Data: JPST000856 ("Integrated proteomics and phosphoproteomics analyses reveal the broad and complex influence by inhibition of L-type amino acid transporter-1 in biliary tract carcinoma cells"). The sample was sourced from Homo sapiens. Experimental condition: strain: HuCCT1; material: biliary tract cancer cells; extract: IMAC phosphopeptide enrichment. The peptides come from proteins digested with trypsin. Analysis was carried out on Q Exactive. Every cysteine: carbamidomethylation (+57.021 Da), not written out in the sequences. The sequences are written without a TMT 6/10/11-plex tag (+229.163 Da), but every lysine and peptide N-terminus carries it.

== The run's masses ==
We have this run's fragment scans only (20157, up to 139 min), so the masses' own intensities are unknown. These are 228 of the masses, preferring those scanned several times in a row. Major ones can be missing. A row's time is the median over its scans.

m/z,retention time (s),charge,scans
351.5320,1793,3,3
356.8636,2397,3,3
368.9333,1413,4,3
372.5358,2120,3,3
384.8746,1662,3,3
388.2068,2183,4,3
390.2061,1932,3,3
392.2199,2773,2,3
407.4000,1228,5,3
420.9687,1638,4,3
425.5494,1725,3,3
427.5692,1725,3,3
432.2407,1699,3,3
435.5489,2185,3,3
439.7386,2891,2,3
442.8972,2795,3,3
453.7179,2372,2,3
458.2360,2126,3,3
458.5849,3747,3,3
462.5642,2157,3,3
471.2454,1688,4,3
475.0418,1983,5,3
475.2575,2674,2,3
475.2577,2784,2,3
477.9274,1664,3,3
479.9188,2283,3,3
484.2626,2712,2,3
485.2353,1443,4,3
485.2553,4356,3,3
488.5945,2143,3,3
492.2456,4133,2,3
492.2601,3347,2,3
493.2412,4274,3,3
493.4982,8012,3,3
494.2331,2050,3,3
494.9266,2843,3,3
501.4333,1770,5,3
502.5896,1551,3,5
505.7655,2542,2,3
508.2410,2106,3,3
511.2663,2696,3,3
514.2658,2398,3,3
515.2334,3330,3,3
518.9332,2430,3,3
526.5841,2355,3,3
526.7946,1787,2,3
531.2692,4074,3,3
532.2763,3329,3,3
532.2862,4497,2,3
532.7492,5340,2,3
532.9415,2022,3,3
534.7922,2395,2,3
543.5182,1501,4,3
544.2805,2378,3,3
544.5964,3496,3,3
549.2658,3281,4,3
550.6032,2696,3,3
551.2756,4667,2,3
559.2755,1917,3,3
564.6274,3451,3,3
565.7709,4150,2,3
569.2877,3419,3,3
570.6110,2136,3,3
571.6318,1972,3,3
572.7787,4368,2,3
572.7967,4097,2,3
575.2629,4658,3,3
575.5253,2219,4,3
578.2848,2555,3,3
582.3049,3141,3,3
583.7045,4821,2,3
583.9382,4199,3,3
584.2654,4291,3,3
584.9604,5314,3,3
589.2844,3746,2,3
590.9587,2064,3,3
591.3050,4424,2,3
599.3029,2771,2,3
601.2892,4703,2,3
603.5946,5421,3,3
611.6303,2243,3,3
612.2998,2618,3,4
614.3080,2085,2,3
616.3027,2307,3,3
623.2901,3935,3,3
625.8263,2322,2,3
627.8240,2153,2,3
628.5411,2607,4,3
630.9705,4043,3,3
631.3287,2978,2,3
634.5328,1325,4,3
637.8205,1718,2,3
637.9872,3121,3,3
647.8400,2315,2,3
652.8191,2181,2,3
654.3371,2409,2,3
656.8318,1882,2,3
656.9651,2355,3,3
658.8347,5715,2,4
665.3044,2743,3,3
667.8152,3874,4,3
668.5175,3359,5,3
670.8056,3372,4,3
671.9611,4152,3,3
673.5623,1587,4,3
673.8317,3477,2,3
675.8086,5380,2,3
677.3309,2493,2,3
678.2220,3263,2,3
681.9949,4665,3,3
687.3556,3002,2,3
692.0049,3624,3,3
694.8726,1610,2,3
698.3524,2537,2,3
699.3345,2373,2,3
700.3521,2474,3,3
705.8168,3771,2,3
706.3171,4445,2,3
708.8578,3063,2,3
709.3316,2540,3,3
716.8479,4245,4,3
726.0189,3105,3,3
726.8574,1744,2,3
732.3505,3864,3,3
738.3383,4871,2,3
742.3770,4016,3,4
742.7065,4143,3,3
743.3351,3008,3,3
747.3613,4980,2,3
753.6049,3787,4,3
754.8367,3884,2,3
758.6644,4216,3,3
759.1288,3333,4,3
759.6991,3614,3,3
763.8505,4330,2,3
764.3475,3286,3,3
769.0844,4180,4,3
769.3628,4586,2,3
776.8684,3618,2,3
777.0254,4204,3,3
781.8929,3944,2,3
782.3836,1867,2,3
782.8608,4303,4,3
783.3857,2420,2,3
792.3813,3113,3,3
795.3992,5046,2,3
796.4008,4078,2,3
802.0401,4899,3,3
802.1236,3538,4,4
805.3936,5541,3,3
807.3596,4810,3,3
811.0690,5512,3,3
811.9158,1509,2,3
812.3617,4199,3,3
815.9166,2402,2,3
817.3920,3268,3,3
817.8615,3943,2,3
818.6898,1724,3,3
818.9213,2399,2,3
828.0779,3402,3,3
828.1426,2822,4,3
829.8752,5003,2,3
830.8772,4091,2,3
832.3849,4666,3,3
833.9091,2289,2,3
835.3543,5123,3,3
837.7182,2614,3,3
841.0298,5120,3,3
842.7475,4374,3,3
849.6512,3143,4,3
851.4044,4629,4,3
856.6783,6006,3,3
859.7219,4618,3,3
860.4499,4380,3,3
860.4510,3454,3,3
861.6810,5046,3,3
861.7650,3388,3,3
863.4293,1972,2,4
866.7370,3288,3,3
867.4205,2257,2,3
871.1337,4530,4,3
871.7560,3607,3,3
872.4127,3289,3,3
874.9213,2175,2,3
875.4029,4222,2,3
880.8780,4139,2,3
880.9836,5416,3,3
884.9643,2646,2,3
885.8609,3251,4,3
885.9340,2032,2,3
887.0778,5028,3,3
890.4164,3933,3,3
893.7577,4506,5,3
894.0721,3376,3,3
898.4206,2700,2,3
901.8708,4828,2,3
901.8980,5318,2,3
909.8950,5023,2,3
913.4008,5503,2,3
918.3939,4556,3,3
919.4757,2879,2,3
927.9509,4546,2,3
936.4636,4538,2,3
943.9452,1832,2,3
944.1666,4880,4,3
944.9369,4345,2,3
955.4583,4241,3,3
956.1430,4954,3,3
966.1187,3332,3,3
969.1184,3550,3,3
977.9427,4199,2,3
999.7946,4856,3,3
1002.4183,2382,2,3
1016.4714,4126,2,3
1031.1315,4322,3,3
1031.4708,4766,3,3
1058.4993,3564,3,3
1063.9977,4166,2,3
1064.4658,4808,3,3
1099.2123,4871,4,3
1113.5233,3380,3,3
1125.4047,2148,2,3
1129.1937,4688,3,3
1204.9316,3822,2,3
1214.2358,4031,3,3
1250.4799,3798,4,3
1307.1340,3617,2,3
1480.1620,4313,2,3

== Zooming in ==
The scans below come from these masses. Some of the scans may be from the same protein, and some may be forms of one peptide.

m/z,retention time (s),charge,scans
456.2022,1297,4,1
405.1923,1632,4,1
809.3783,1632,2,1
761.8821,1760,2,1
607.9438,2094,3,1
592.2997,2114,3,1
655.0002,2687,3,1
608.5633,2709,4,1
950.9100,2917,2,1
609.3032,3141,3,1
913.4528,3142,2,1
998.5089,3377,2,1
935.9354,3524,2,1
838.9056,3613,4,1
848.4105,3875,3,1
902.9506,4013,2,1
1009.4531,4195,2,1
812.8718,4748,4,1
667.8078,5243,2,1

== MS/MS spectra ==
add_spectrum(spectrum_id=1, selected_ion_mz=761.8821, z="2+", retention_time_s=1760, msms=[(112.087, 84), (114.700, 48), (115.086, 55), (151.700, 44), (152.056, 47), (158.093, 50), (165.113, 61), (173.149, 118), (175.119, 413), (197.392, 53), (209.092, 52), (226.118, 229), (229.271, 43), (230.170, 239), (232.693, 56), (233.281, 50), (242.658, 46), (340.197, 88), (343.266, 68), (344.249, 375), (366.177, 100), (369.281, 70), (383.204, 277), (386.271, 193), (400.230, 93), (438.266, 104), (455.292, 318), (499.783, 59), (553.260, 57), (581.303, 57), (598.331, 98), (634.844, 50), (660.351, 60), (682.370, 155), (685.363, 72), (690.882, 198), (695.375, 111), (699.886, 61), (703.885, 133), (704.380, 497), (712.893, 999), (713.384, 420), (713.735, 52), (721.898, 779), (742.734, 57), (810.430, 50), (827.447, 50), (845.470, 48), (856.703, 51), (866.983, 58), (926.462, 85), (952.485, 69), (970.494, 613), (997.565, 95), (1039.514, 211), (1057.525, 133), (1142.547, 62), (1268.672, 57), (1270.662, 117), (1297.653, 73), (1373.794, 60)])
Assignments: 175.119 = y_1+ | 400.230 = y_3+ | 598.331 = y_5+ | 685.363 = y_6+ | 970.494 = y_9+ | 386.271 = b_1+ | 158.093 = y_1-NH3+ | 383.204 = y_3-NH3+ | 581.303 = y_5-NH3+ | 952.485 = y_9-H2O+ | 1039.514 = y_10-H3PO4+ | 455.292 = b_2-H3PO4+ | 712.893 = precursor-H3PO4++ | 112.087 = imm(R-NH3) | 230.170 = whole tag
Match: RS[Phospho]PTSSPTPQR
How sure: confident
Source protein: Dynamin-1 (DNM1, Q05193)

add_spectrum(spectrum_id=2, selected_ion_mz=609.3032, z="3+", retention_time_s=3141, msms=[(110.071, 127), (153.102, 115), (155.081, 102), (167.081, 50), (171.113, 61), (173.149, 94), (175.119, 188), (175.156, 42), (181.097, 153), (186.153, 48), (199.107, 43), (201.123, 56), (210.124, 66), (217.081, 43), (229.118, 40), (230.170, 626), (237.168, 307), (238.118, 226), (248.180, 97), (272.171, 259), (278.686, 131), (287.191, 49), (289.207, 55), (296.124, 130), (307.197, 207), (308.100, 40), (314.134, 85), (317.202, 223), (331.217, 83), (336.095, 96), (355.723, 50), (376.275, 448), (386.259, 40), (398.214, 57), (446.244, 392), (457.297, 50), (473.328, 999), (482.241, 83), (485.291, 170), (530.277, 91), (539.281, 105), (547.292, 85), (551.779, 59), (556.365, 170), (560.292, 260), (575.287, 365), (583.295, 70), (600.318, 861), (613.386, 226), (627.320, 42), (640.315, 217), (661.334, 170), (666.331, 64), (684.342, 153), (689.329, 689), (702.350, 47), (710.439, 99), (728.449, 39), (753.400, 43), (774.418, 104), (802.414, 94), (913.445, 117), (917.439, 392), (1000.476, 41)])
Assignments: 376.275 = y_1+ | 473.328 = y_2+ | 237.168 = y_2++ | 331.217 = b_1+ | 446.244 = b_2+ | 575.287 = b_3+ | 689.329 = b_4+ | 802.414 = b_5+ | 917.439 = b_6+ | 556.365 = y_3-H3PO4+ | 278.686 = y_3-H3PO4++ | 613.386 = y_4-H3PO4+ | 307.197 = y_4-H3PO4++ | 710.439 = y_5-H3PO4+ | 355.723 = y_5-H3PO4++ | 1000.476 = b_7-H2O+ | 547.292 = a_3+ | 661.334 = a_4+ | 774.418 = a_5+ | 913.445 = precursor++ | 155.081 = int. PG | 171.113 = int. TP-CO | 181.097 = int. TP-H2O | 199.107 = int. TP | 201.123 = int. ID-CO | 217.081 = int. DT | 229.118 = int. ID | 296.124 = int. DTP-H2O | 314.134 = int. DTP | 336.095 = int. PGT[Phospho] | 230.170 = whole tag
Match: TDENIDTPGT[Phospho]PK
How sure: confident
Source protein: Aftiphilin (AFTPH, Q6ULP2)

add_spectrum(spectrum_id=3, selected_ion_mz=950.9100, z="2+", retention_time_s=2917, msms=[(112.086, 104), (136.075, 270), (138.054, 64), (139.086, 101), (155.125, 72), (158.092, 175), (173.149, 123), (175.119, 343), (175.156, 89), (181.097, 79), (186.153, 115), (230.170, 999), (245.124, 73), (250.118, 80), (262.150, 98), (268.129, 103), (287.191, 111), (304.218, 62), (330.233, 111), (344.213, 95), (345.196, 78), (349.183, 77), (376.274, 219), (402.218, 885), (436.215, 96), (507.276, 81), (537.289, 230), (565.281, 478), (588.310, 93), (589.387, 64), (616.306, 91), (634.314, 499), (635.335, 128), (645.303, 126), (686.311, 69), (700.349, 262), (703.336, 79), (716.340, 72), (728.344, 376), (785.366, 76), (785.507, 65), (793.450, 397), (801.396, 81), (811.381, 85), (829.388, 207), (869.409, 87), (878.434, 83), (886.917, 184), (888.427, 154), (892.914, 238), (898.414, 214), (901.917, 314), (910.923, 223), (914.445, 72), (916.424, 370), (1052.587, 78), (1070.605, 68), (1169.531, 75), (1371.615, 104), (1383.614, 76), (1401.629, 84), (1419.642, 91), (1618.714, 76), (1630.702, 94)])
Assignments: 175.119 = y_1+ | 262.150 = y_2+ | 349.183 = y_3+ | 436.215 = y_4+ | 634.314 = y_6+ | 287.191 = b_1+ | 402.218 = b_2+ | 565.281 = b_3+ | 728.344 = b_4+ | 829.388 = b_5+ | 916.424 = b_6+ | 158.092 = y_1-NH3+ | 245.124 = y_2-NH3+ | 616.306 = y_6-H2O+ | 703.336 = y_7-H3PO4+ | 1401.629 = y_13-H3PO4+ | 811.381 = b_5-H2O+ | 898.414 = b_6-H2O+ | 1169.531 = b_9-H3PO4+ | 537.289 = a_3+ | 700.349 = a_4+ | 801.396 = a_5+ | 888.427 = a_6+ | 901.917 = precursor-H3PO4++ | 112.086 = imm(R-NH3) | 136.075 = imm(Y) | 230.170 = whole tag
Match: GDYYTSPSS[Phospho]PTSSSR
How sure: probable
Source protein: Nuclear factor 1 C-type (NFIC, P08651)

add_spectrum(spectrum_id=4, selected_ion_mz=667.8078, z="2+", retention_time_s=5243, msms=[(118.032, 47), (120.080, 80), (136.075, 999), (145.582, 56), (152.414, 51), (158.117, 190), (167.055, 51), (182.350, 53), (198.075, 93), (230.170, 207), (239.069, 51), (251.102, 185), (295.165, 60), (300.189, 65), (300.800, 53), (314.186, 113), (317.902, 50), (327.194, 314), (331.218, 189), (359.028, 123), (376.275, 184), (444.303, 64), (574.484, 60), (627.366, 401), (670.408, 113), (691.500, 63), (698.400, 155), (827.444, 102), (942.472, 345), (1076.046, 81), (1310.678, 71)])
Assignments: 444.303 = y_3+ | 331.218 = b_1+ | 230.170 = whole tag
Match: TS[Phospho]PDT[Phospho]LRR
How sure: possible
Not ruled out: T[Phospho]SPDT[Phospho]LRR, unlikely; T[Phospho]S[Phospho]PDTLRR, unlikely
The doubt is over which residue is modified.
Source protein: Serine/arginine-rich splicing factor 2 (SRSF2, Q01130)

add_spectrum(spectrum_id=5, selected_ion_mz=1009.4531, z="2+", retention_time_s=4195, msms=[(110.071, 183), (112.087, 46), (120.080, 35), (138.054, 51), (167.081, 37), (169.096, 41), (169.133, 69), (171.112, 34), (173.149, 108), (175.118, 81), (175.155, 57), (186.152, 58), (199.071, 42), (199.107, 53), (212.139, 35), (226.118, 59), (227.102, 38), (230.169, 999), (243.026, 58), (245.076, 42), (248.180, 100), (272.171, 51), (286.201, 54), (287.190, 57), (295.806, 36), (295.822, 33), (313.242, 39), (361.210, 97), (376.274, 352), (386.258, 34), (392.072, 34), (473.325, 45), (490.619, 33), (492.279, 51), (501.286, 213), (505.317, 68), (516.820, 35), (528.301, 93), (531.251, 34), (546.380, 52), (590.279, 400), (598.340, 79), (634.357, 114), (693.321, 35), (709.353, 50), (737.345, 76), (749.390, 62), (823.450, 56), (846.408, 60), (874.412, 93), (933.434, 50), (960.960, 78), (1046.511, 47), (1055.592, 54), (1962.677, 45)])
Assignments: 376.274 = y_1+ | 505.317 = y_2+ | 634.357 = y_3+ | 749.390 = y_4+ | 361.210 = b_1+ | 590.279 = b_3+ | 737.345 = b_4+ | 874.412 = b_5+ | 846.408 = y_5-H2O+ | 933.434 = y_6-H3PO4+ | 1046.511 = y_7-H3PO4+ | 709.353 = a_4+ | 110.071 = imm(H) | 120.080 = imm(F) | 230.169 = whole tag
Match: MNDFHIS[Phospho]DDEEK
How sure: confident
Source protein: Microtubule-associated protein 9 (MAP9, Q49MG5)

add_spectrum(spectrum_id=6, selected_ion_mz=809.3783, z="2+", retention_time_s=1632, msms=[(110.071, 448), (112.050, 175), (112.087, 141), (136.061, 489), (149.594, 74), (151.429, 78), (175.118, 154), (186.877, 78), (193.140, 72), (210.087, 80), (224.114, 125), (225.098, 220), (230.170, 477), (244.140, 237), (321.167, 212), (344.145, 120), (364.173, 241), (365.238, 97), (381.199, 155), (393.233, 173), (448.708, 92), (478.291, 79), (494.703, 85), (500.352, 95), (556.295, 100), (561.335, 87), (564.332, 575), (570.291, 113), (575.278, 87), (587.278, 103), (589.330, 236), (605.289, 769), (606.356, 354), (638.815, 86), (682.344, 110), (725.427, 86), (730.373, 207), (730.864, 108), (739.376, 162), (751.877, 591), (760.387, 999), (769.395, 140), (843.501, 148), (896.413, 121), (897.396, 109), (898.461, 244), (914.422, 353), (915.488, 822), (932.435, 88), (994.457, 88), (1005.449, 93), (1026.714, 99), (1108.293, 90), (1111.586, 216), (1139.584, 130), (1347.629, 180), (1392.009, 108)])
Assignments: 175.118 = y_1+ | 393.233 = b_1+ | 606.356 = b_3+ | 915.488 = b_6+ | 1139.584 = b_8+ | 570.291 = b_8++ | 638.815 = b_9++ | 244.140 = y_2-H3PO4+ | 381.199 = y_3-H3PO4+ | 605.289 = y_5-H3PO4+ | 914.422 = y_8-H3PO4+ | 589.330 = b_3-NH3+ | 898.461 = b_6-NH3+ | 365.238 = a_1+ | 1111.586 = a_8+ | 760.387 = precursor-H3PO4++ | 225.098 = int. SH | 110.071 = imm(H) | 112.087 = imm(R-NH3) | 230.170 = whole tag
Match: YGRPPDSHHS[Phospho]R
How sure: confident
Source protein: Serine/arginine-rich splicing factor 2 (SRSF2, Q01130)

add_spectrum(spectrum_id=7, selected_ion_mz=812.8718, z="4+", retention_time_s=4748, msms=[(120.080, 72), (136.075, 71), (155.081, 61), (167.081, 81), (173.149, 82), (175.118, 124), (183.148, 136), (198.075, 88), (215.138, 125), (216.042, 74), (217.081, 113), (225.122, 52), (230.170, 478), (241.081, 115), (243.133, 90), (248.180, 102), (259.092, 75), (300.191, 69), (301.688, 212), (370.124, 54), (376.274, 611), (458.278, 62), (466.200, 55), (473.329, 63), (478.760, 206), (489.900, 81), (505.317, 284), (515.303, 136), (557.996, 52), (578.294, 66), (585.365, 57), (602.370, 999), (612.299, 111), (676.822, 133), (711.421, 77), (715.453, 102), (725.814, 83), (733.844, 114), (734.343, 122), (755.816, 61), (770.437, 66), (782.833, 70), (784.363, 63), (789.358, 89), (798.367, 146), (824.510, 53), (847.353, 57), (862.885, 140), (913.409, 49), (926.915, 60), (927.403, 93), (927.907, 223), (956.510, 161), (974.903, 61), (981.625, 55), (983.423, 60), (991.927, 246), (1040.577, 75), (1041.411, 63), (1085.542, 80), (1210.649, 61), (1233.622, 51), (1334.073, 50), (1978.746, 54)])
Assignments: 376.274 = y_1+ | 505.317 = y_2+ | 602.370 = y_3+ | 301.688 = y_3++ | 715.453 = y_4+ | 585.365 = b_3+ | 770.437 = b_5+ | 956.510 = b_7+ | 478.760 = b_7++ | 1085.542 = b_8+ | 725.814 = b_11-H3PO4++ | 782.833 = b_12-H3PO4++ | 847.353 = b_13-H3PO4++ | 230.170 = whole tag
Match: RAQGQADES[Phospho]S[Phospho]ENEEEEIELIPEK
How sure: confident
Source protein: Jerky protein homolog-like (JRKL, Q9Y4A0)

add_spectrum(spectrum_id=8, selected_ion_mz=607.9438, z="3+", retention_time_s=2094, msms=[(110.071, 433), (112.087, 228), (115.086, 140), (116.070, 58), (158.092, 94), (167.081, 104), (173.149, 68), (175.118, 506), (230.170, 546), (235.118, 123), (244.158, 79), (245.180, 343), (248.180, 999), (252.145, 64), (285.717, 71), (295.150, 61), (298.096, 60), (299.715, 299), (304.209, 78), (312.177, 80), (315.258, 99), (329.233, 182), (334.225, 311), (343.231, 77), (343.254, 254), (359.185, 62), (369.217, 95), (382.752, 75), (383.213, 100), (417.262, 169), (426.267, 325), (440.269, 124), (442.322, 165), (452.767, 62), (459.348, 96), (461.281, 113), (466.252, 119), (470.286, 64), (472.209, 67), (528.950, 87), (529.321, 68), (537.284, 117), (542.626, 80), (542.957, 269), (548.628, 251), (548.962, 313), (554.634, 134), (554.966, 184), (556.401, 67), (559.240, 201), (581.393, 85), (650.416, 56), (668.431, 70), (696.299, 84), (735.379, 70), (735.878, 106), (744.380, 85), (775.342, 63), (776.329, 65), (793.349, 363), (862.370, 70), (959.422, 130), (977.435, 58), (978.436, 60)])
Assignments: 175.118 = y_1+ | 312.177 = y_2+ | 472.209 = y_3+ | 559.240 = y_4+ | 696.299 = y_5+ | 793.349 = y_6+ | 343.254 = b_1+ | 442.322 = b_2+ | 299.715 = b_3++ | 383.213 = b_4++ | 158.092 = y_1-NH3+ | 295.150 = y_2-NH3+ | 775.342 = y_6-H2O+ | 776.329 = y_6-NH3+ | 862.370 = y_7-H3PO4+ | 959.422 = y_8-H3PO4+ | 581.393 = b_3-NH3+ | 334.225 = b_4-H3PO4++ | 382.752 = b_5-H3PO4++ | 466.252 = b_6-H3PO4++ | 315.258 = a_1+ | 110.071 = imm(H) | 112.087 = imm(R-NH3) | 230.170 = whole tag
Match: LVRS[Phospho]PS[Phospho]PHSCHR
How sure: confident
Source protein: Tumor necrosis factor alpha-induced protein 3 (TNFAIP3, P21580)

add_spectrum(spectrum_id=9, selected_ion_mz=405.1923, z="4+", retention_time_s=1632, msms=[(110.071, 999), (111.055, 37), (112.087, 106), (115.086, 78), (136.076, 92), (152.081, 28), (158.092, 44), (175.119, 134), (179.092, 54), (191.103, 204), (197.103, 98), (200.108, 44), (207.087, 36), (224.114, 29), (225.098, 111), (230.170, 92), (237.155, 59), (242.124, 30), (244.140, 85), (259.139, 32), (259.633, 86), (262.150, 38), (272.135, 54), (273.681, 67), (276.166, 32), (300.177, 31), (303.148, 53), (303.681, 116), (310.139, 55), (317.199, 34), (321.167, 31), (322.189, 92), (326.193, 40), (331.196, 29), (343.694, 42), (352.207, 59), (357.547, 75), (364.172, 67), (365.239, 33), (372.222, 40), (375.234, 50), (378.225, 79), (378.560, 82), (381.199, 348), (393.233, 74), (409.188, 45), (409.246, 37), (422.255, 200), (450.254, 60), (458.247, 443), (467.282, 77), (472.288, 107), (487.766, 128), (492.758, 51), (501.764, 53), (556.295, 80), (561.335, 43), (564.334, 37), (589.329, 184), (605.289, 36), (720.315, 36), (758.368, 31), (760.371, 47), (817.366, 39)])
Assignments: 175.119 = y_1+ | 393.233 = b_1+ | 450.254 = b_2+ | 303.681 = b_3++ | 352.207 = b_4++ | 458.247 = b_6++ | 501.764 = b_7++ | 158.092 = y_1-NH3+ | 244.140 = y_2-H3PO4+ | 381.199 = y_3-H3PO4+ | 191.103 = y_3-H3PO4++ | 259.633 = y_4-H3PO4++ | 605.289 = y_5-H3PO4+ | 303.148 = y_5-H3PO4++ | 720.315 = y_6-H3PO4+ | 817.366 = y_7-H3PO4+ | 409.188 = y_7-H3PO4++ | 589.329 = b_3-NH3+ | 343.694 = b_4-NH3++ | 492.758 = b_7-H2O++ | 365.239 = a_1+ | 422.255 = a_2+ | 197.103 = int. SH-CO | 207.087 = int. SH-H2O | 225.098 = int. SH | 310.139 = int. PPD | 110.071 = imm(H) | 112.087 = imm(R-NH3) | 136.076 = imm(Y) | 230.170 = whole tag
Match: YGRPPDSHHS[Phospho]R
How sure: confident
Source protein: Serine/arginine-rich splicing factor 2 (SRSF2, Q01130)

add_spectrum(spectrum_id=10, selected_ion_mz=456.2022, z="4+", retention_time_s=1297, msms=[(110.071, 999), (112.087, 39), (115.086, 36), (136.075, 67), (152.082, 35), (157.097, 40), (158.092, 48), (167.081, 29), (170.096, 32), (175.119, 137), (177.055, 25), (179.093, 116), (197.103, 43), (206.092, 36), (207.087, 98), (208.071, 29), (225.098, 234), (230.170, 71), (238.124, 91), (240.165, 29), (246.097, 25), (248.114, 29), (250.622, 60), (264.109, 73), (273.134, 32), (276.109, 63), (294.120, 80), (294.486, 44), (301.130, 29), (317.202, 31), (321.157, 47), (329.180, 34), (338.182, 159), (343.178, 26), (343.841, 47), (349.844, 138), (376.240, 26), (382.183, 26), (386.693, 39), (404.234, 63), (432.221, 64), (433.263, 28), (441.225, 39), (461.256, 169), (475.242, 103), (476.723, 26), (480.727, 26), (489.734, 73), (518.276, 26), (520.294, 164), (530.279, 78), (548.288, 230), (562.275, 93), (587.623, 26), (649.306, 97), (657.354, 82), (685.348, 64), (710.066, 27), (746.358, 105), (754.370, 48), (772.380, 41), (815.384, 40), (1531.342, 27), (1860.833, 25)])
Assignments: 175.119 = y_1+ | 338.182 = y_2+ | 475.242 = y_3+ | 238.124 = y_3++ | 562.275 = y_4+ | 649.306 = y_5+ | 746.358 = y_6+ | 317.202 = b_1+ | 404.234 = b_2+ | 461.256 = b_3+ | 548.288 = b_4+ | 685.348 = b_5+ | 343.178 = b_5++ | 772.380 = b_6+ | 386.693 = b_6++ | 158.092 = y_1-NH3+ | 321.157 = y_2-NH3+ | 815.384 = y_7-H3PO4+ | 476.723 = y_8-H3PO4++ | 530.279 = b_4-H2O+ | 754.370 = b_6-H2O+ | 489.734 = b_8-H3PO4++ | 376.240 = a_2+ | 433.263 = a_3+ | 520.294 = a_4+ | 657.354 = a_5+ | 197.103 = int. SH-CO | 207.087 = int. SH-H2O | 225.098 = int. SH | 273.134 = int. HY-CO | 301.130 = int. HY | 110.071 = imm(H) | 112.087 = imm(R-NH3) | 136.075 = imm(Y) | 230.170 = whole tag
Match: SSGSHSHS[Phospho]PSSHYR
How sure: confident
Source protein: Protein MTSS 1 (MTSS1, O43312)

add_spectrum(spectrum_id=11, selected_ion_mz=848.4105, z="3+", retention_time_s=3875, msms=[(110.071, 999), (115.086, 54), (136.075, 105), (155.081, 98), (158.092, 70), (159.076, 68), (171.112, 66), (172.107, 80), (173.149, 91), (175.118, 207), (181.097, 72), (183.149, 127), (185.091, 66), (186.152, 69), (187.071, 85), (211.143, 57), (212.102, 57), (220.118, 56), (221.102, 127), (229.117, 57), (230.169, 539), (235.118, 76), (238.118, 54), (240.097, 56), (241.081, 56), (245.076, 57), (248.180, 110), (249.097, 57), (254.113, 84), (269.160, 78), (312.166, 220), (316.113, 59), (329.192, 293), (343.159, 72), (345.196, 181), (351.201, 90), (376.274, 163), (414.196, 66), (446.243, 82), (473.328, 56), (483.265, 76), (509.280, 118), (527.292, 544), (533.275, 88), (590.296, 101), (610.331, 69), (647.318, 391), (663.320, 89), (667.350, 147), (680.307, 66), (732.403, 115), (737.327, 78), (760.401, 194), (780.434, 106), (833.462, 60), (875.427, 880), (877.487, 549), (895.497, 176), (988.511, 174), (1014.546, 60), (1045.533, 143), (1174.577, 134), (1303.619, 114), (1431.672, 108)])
Assignments: 175.118 = y_1+ | 329.192 = y_3+ | 527.292 = y_5+ | 345.196 = b_1+ | 446.243 = b_2+ | 533.275 = b_3+ | 590.296 = b_4+ | 647.318 = b_5+ | 760.401 = b_6+ | 875.427 = b_7+ | 988.511 = b_8+ | 1045.533 = b_9+ | 1174.577 = b_10+ | 1303.619 = b_11+ | 1431.672 = b_12+ | 158.092 = y_1-NH3+ | 312.166 = y_3-NH3+ | 509.280 = y_5-H2O+ | 610.331 = y_6-H3PO4+ | 667.350 = y_7-H3PO4+ | 780.434 = y_8-H3PO4+ | 877.487 = y_9-H3PO4+ | 1014.546 = y_10-H3PO4+ | 732.403 = a_6+ | 155.081 = int. PG | 159.076 = int. GE-CO | 171.112 = int. GI | 183.149 = int. PL-CO | 187.071 = int. GE | 211.143 = int. PL | 229.117 = int. ID | 235.118 = int. HP | 316.113 = int. GEE | 343.159 = int. GGID | 110.071 = imm(H) | 230.169 = whole tag
Match: DTSGGIDLGEEQHPLGT[Phospho]PTPGR
How sure: probable
Source protein: Bromodomain adjacent to zinc finger domain protein 2B (BAZ2B, Q9UIF8)

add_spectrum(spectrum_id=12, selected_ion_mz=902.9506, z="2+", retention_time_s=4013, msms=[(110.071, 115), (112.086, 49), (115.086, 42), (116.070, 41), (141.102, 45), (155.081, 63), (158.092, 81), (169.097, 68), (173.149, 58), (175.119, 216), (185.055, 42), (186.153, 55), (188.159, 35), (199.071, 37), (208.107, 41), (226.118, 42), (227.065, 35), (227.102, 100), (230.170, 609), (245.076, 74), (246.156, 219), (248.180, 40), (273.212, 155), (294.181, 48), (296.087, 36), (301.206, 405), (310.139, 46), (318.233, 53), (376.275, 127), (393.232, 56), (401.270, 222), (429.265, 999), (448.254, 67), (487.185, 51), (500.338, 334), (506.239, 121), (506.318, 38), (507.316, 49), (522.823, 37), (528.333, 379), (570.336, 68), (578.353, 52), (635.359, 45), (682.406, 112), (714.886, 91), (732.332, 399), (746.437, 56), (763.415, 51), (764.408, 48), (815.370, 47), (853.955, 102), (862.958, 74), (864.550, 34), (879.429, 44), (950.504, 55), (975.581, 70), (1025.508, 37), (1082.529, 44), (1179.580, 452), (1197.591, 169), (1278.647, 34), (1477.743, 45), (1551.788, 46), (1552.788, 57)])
Assignments: 175.119 = y_1+ | 246.156 = y_2+ | 506.239 = y_4+ | 732.332 = y_6+ | 301.206 = b_1+ | 429.265 = b_2+ | 528.333 = b_3+ | 682.406 = b_5+ | 158.092 = y_1-NH3+ | 815.370 = y_7-H3PO4+ | 1025.508 = y_9-H3PO4+ | 1082.529 = y_10-H3PO4+ | 1179.580 = y_11-H3PO4+ | 1278.647 = y_12-H3PO4+ | 975.581 = b_8-H3PO4+ | 273.212 = a_1+ | 401.270 = a_2+ | 500.338 = a_3+ | 853.955 = precursor-H3PO4++ | 155.081 = int. PG | 227.102 = int. PE | 487.185 = int. PEME | 112.086 = imm(R-NH3) | 230.170 = whole tag
Match: AQVPGPLT[Phospho]PEMEAR
How sure: confident
Source protein: tRNA endonuclease ANKZF1 (ANKZF1, Q9H8Y5)

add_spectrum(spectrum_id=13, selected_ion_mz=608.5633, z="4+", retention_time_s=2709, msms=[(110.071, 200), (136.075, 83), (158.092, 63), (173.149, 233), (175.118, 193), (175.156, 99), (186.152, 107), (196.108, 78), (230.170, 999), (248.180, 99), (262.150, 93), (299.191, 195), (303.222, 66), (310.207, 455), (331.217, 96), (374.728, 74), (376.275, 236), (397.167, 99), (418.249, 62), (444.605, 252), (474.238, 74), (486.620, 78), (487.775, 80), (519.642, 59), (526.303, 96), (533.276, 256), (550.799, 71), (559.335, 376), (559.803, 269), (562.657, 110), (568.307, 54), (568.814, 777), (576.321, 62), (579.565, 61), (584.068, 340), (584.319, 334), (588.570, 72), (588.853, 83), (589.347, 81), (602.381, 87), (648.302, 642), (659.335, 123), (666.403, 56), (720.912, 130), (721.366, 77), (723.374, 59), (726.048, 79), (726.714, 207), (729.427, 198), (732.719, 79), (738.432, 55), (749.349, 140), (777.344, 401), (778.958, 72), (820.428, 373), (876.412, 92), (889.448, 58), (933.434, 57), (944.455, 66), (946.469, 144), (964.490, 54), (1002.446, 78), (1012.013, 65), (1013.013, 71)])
Assignments: 376.275 = y_1+ | 310.207 = y_3++ | 374.728 = y_4++ | 666.403 = y_7++ | 444.605 = y_7+++ | 331.217 = b_1+ | 418.249 = b_2+ | 533.276 = b_3+ | 648.302 = b_4+ | 777.344 = b_5+ | 876.412 = b_6+ | 933.434 = b_7+ | 602.381 = y_3-NH3+ | 729.427 = y_9-H3PO4++ | 778.958 = y_10-H3PO4++ | 1002.446 = b_8-H3PO4+ | 303.222 = a_1+ | 749.349 = a_5+ | 584.068 = precursor-H3PO4++++ | 230.170 = whole tag | 584.319 = precursor-H3PO4++++ isotope
Match: TSDDEVGS[Phospho]PKEESRK
How sure: confident
Source protein: Aftiphilin (AFTPH, Q6ULP2)

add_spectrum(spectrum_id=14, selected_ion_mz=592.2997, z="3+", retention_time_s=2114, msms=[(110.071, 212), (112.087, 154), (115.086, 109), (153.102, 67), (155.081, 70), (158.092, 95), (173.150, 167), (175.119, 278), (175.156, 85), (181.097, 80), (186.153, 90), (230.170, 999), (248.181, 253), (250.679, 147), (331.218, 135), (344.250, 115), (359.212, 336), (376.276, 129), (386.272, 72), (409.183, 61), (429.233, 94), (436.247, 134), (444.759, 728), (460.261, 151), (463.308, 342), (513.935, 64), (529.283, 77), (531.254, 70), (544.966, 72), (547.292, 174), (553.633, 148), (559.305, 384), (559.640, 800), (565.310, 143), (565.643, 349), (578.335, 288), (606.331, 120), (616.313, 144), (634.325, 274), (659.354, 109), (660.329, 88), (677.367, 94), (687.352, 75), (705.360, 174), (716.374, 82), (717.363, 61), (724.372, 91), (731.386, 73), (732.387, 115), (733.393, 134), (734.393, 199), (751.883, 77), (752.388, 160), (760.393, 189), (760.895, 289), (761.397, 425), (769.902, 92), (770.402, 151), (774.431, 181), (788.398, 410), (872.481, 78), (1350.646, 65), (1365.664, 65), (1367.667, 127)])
Assignments: 376.276 = y_1+ | 463.308 = y_2+ | 578.335 = y_3+ | 444.759 = y_6++ | 359.212 = b_1+ | 460.261 = b_2+ | 547.292 = b_3+ | 634.325 = b_4+ | 705.360 = b_5+ | 774.431 = y_5-NH3+ | 436.247 = y_6-NH3++ | 565.310 = y_9-H3PO4++ | 659.354 = y_11-H3PO4++ | 529.283 = b_3-H2O+ | 616.313 = b_4-H2O+ | 687.352 = b_5-H2O+ | 788.398 = b_6-H3PO4+ | 331.218 = a_1+ | 606.331 = a_4+ | 677.367 = a_5+ | 559.305 = precursor-H3PO4+++ | 112.087 = imm(R-NH3) | 230.170 = whole tag | 559.640 = precursor-H3PO4+++ isotope
Match: ETSSAT[Phospho]PGRDSK at M+1
How sure: confident
Source protein: AF4/FMR2 family member 4 (AFF4, Q9UHB7)

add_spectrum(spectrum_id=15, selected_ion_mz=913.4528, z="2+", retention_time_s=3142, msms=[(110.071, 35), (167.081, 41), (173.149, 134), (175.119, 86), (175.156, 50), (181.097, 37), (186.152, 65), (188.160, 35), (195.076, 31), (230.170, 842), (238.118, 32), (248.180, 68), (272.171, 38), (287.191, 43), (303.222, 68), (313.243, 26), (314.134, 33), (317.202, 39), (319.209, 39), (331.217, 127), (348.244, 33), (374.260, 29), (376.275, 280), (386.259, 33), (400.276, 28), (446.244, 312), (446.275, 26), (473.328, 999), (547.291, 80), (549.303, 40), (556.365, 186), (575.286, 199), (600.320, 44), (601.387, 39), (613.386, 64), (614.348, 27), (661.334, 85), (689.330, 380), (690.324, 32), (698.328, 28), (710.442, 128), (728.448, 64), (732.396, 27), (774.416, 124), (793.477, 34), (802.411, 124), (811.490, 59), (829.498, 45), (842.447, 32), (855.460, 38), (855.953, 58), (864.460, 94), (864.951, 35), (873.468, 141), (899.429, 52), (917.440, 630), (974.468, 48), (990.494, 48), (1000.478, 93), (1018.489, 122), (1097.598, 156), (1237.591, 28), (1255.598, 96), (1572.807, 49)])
The same neutral mass as scan 2, in a different charge state and at about the same time. Shared peaks include scan 2's b_1+, b_2+, b_3+, b_4+, b_5+, b_6+, y_1+ and y_2+.
Assignments: 376.275 = y_1+ | 473.328 = y_2+ | 331.217 = b_1+ | 446.244 = b_2+ | 575.286 = b_3+ | 689.330 = b_4+ | 802.411 = b_5+ | 917.440 = b_6+ | 1018.489 = b_7+ | 556.365 = y_3-H3PO4+ | 613.386 = y_4-H3PO4+ | 710.442 = y_5-H3PO4+ | 811.490 = y_6-H3PO4+ | 899.429 = b_6-H2O+ | 1000.478 = b_7-H2O+ | 1255.598 = b_10-H3PO4+ | 303.222 = a_1+ | 547.291 = a_3+ | 661.334 = a_4+ | 774.416 = a_5+ | 990.494 = a_7+ | 864.460 = precursor-H3PO4++ | 314.134 = int. DTP | 230.170 = whole tag
Match: TDENIDTPGT[Phospho]PK
How sure: confident
Source protein: Aftiphilin (AFTPH, Q6ULP2)

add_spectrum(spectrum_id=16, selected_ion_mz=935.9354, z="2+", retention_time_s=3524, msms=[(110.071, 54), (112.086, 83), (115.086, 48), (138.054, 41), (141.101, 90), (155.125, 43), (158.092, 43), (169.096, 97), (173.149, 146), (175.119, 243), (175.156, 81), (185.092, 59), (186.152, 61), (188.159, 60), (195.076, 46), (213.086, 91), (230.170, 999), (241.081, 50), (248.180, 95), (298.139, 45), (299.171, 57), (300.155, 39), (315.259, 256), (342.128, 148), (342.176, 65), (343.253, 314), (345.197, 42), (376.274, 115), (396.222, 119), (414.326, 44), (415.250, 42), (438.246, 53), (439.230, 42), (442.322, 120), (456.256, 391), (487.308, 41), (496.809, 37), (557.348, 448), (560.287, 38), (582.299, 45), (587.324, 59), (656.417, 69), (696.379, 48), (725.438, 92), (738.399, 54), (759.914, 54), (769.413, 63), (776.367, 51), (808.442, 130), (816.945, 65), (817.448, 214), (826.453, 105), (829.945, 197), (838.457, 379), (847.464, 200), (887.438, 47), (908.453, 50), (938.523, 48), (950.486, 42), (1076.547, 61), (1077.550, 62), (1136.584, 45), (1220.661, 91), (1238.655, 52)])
Assignments: 175.119 = y_1+ | 456.256 = y_4+ | 343.253 = b_1+ | 442.322 = b_2+ | 557.348 = b_3+ | 656.417 = b_4+ | 158.092 = y_1-NH3+ | 342.176 = y_3-NH3+ | 438.246 = y_4-H2O+ | 439.230 = y_4-NH3+ | 582.299 = y_6-H3PO4+ | 738.399 = y_7-H3PO4+ | 950.486 = y_9-H3PO4+ | 725.438 = b_5-H3PO4+ | 315.259 = a_1+ | 414.326 = a_2+ | 112.086 = imm(R-NH3) | 230.170 = whole tag
Match: LVDVS[Phospho]PDRGS[Phospho]PPSR
How sure: confident
Source protein: G2 and S phase-expressed protein 1 (GTSE1, Q9NYZ3)

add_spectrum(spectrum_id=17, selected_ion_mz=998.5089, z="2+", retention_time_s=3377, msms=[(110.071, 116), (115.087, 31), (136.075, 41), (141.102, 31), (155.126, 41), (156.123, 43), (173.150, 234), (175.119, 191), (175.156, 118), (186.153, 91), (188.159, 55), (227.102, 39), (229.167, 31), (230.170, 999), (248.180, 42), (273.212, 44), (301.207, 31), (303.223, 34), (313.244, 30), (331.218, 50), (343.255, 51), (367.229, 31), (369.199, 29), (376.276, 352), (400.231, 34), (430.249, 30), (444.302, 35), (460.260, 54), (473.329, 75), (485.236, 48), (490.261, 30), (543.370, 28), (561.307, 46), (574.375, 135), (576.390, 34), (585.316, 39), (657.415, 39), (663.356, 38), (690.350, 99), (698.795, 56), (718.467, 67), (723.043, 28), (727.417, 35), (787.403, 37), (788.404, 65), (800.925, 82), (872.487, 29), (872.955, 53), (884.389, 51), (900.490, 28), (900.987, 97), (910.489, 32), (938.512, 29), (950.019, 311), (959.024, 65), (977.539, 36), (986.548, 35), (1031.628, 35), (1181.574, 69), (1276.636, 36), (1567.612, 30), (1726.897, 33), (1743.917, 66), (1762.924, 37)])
Assignments: 376.276 = y_1+ | 574.375 = y_3+ | 331.218 = b_1+ | 460.260 = b_2+ | 561.307 = b_3+ | 690.350 = b_4+ | 787.403 = b_5+ | 900.490 = b_6+ | 657.415 = y_4-H3PO4+ | 303.223 = a_1+ | 872.487 = a_6+ | 230.170 = whole tag | 788.404 = b_5+ isotope
Match: TETEPIPENT[Phospho]PTK at M+1
How sure: probable
Source protein: Actin remodeling regulator NHS (NHS, Q6T4R5)

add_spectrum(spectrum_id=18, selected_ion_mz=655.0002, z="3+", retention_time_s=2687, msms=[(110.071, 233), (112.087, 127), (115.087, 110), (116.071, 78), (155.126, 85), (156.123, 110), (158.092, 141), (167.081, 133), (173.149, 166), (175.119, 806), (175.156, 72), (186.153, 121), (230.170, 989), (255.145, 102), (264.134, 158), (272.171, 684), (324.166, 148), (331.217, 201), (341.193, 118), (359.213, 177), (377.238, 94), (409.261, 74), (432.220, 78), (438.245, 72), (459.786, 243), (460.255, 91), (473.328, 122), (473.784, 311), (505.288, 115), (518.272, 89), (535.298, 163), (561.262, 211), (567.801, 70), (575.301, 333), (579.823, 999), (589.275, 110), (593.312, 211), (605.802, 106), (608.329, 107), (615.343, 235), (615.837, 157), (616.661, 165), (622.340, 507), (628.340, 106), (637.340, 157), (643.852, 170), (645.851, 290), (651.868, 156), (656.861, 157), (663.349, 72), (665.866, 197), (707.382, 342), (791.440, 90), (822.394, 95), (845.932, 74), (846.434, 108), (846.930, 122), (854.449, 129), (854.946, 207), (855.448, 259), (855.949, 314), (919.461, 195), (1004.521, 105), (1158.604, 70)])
Assignments: 175.119 = y_1+ | 272.171 = y_2+ | 331.217 = b_1+ | 409.261 = b_3++ | 473.784 = b_4++ | 579.823 = b_6++ | 615.343 = b_7++ | 665.866 = b_8++ | 158.092 = y_1-NH3+ | 255.145 = y_2-NH3+ | 341.193 = y_3-H3PO4+ | 438.245 = y_4-H3PO4+ | 535.298 = y_5-H3PO4+ | 707.382 = y_7-H3PO4+ | 919.461 = y_9-H3PO4+ | 656.861 = b_8-H2O++ | 622.340 = precursor-H3PO4+++ | 112.087 = imm(R-NH3) | 230.170 = whole tag
Match: TEKEPDATPPS[Phospho]PR
How sure: confident
Source protein: DNA excision repair protein ERCC-5 (ERCC5, P28715)

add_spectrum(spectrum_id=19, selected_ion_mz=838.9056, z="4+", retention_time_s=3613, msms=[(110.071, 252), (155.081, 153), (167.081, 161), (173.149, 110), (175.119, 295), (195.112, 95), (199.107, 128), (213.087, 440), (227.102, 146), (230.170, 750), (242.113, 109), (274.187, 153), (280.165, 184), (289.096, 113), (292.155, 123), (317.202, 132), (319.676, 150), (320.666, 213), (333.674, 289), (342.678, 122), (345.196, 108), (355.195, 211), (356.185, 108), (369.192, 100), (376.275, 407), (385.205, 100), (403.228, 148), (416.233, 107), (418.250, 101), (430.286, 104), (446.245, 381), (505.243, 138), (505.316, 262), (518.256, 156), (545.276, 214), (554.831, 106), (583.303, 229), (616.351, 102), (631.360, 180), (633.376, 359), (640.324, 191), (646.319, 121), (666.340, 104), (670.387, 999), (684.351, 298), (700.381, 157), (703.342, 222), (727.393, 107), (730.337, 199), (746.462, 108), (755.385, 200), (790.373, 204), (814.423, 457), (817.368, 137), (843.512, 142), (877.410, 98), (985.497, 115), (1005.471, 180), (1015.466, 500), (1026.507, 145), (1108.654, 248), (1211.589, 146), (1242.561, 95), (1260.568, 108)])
Assignments: 175.119 = y_1+ | 403.228 = y_3+ | 670.387 = y_6+ | 985.497 = y_9+ | 1211.589 = y_11+ | 317.202 = b_1+ | 446.245 = b_2+ | 583.303 = b_3+ | 292.155 = b_3++ | 684.351 = b_4+ | 342.678 = b_4++ | 755.385 = b_5+ | 1242.561 = y_20-NH3++ | 666.340 = b_4-H2O+ | 333.674 = b_4-H2O++ | 369.192 = b_5-H2O++ | 418.250 = a_2+ | 727.393 = a_5+ | 110.071 = imm(H) | 230.170 = whole tag
Match: SEHTAPPPEEPTDKS[Phospho]PEAEDPLGVER
How sure: likely
Not ruled out: SEHTAPPPEEPT[Phospho]DKSPEAEDPLGVER, unlikely
The doubt is over which residue is modified.
Source protein: Zinc finger protein 512B (ZNF512B, Q96KM6)

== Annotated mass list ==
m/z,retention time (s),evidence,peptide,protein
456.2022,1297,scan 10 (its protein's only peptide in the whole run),SSGSHSHS[Phospho]PSSHYR,MTSS1 (rests on one peptide)
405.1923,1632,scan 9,YGRPPDSHHS[Phospho]R,SRSF2
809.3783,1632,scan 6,YGRPPDSHHS[Phospho]R,SRSF2
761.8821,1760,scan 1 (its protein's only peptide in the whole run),RS[Phospho]PTSSPTPQR,DNM1 (rests on one peptide)
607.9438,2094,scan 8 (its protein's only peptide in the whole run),LVRS[Phospho]PS[Phospho]PHSCHR,TNFAIP3 (rests on one peptide)
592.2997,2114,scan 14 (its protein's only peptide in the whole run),ETSSAT[Phospho]PGRDSK at M+1,AFF4 (rests on one peptide)
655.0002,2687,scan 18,TEKEPDATPPS[Phospho]PR,ERCC5
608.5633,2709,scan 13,TSDDEVGS[Phospho]PKEESRK,AFTPH
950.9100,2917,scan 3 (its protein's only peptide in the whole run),GDYYTSPSS[Phospho]PTSSSR,NFIC (rests on one peptide)
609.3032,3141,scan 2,TDENIDTPGT[Phospho]PK,AFTPH
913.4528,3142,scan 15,TDENIDTPGT[Phospho]PK,AFTPH
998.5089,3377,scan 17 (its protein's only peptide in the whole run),TETEPIPENT[Phospho]PTK at M+1,NHS (rests on one peptide)
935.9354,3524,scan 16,LVDVS[Phospho]PDRGS[Phospho]PPSR,GTSE1
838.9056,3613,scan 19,SEHTAPPPEEPTDKS[Phospho]PEAEDPLGVER (site uncertain),ZNF512B
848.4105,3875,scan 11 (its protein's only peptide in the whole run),DTSGGIDLGEEQHPLGT[Phospho]PTPGR,BAZ2B (rests on one peptide)
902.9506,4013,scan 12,AQVPGPLT[Phospho]PEMEAR,ANKZF1
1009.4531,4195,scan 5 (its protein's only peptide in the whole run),MNDFHIS[Phospho]DDEEK,MAP9 (rests on one peptide)
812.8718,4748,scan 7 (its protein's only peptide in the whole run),RAQGQADES[Phospho]S[Phospho]ENEEEEIELIPEK,JRKL (rests on one peptide)
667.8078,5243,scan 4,TS[Phospho]PDT[Phospho]LRR (site uncertain),SRSF2

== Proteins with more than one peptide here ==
- Scans 2, 13 and 15: 2 peptides of Aftiphilin (AFTPH, Q6ULP2). These scans cover residues 375-389 and 608-619 of its 936 residues.
- Scans 4, 6 and 9: 2 peptides of Serine/arginine-rich splicing factor 2 (SRSF2, Q01130). These scans cover residues 25-32 and 92-102 of its 221 residues.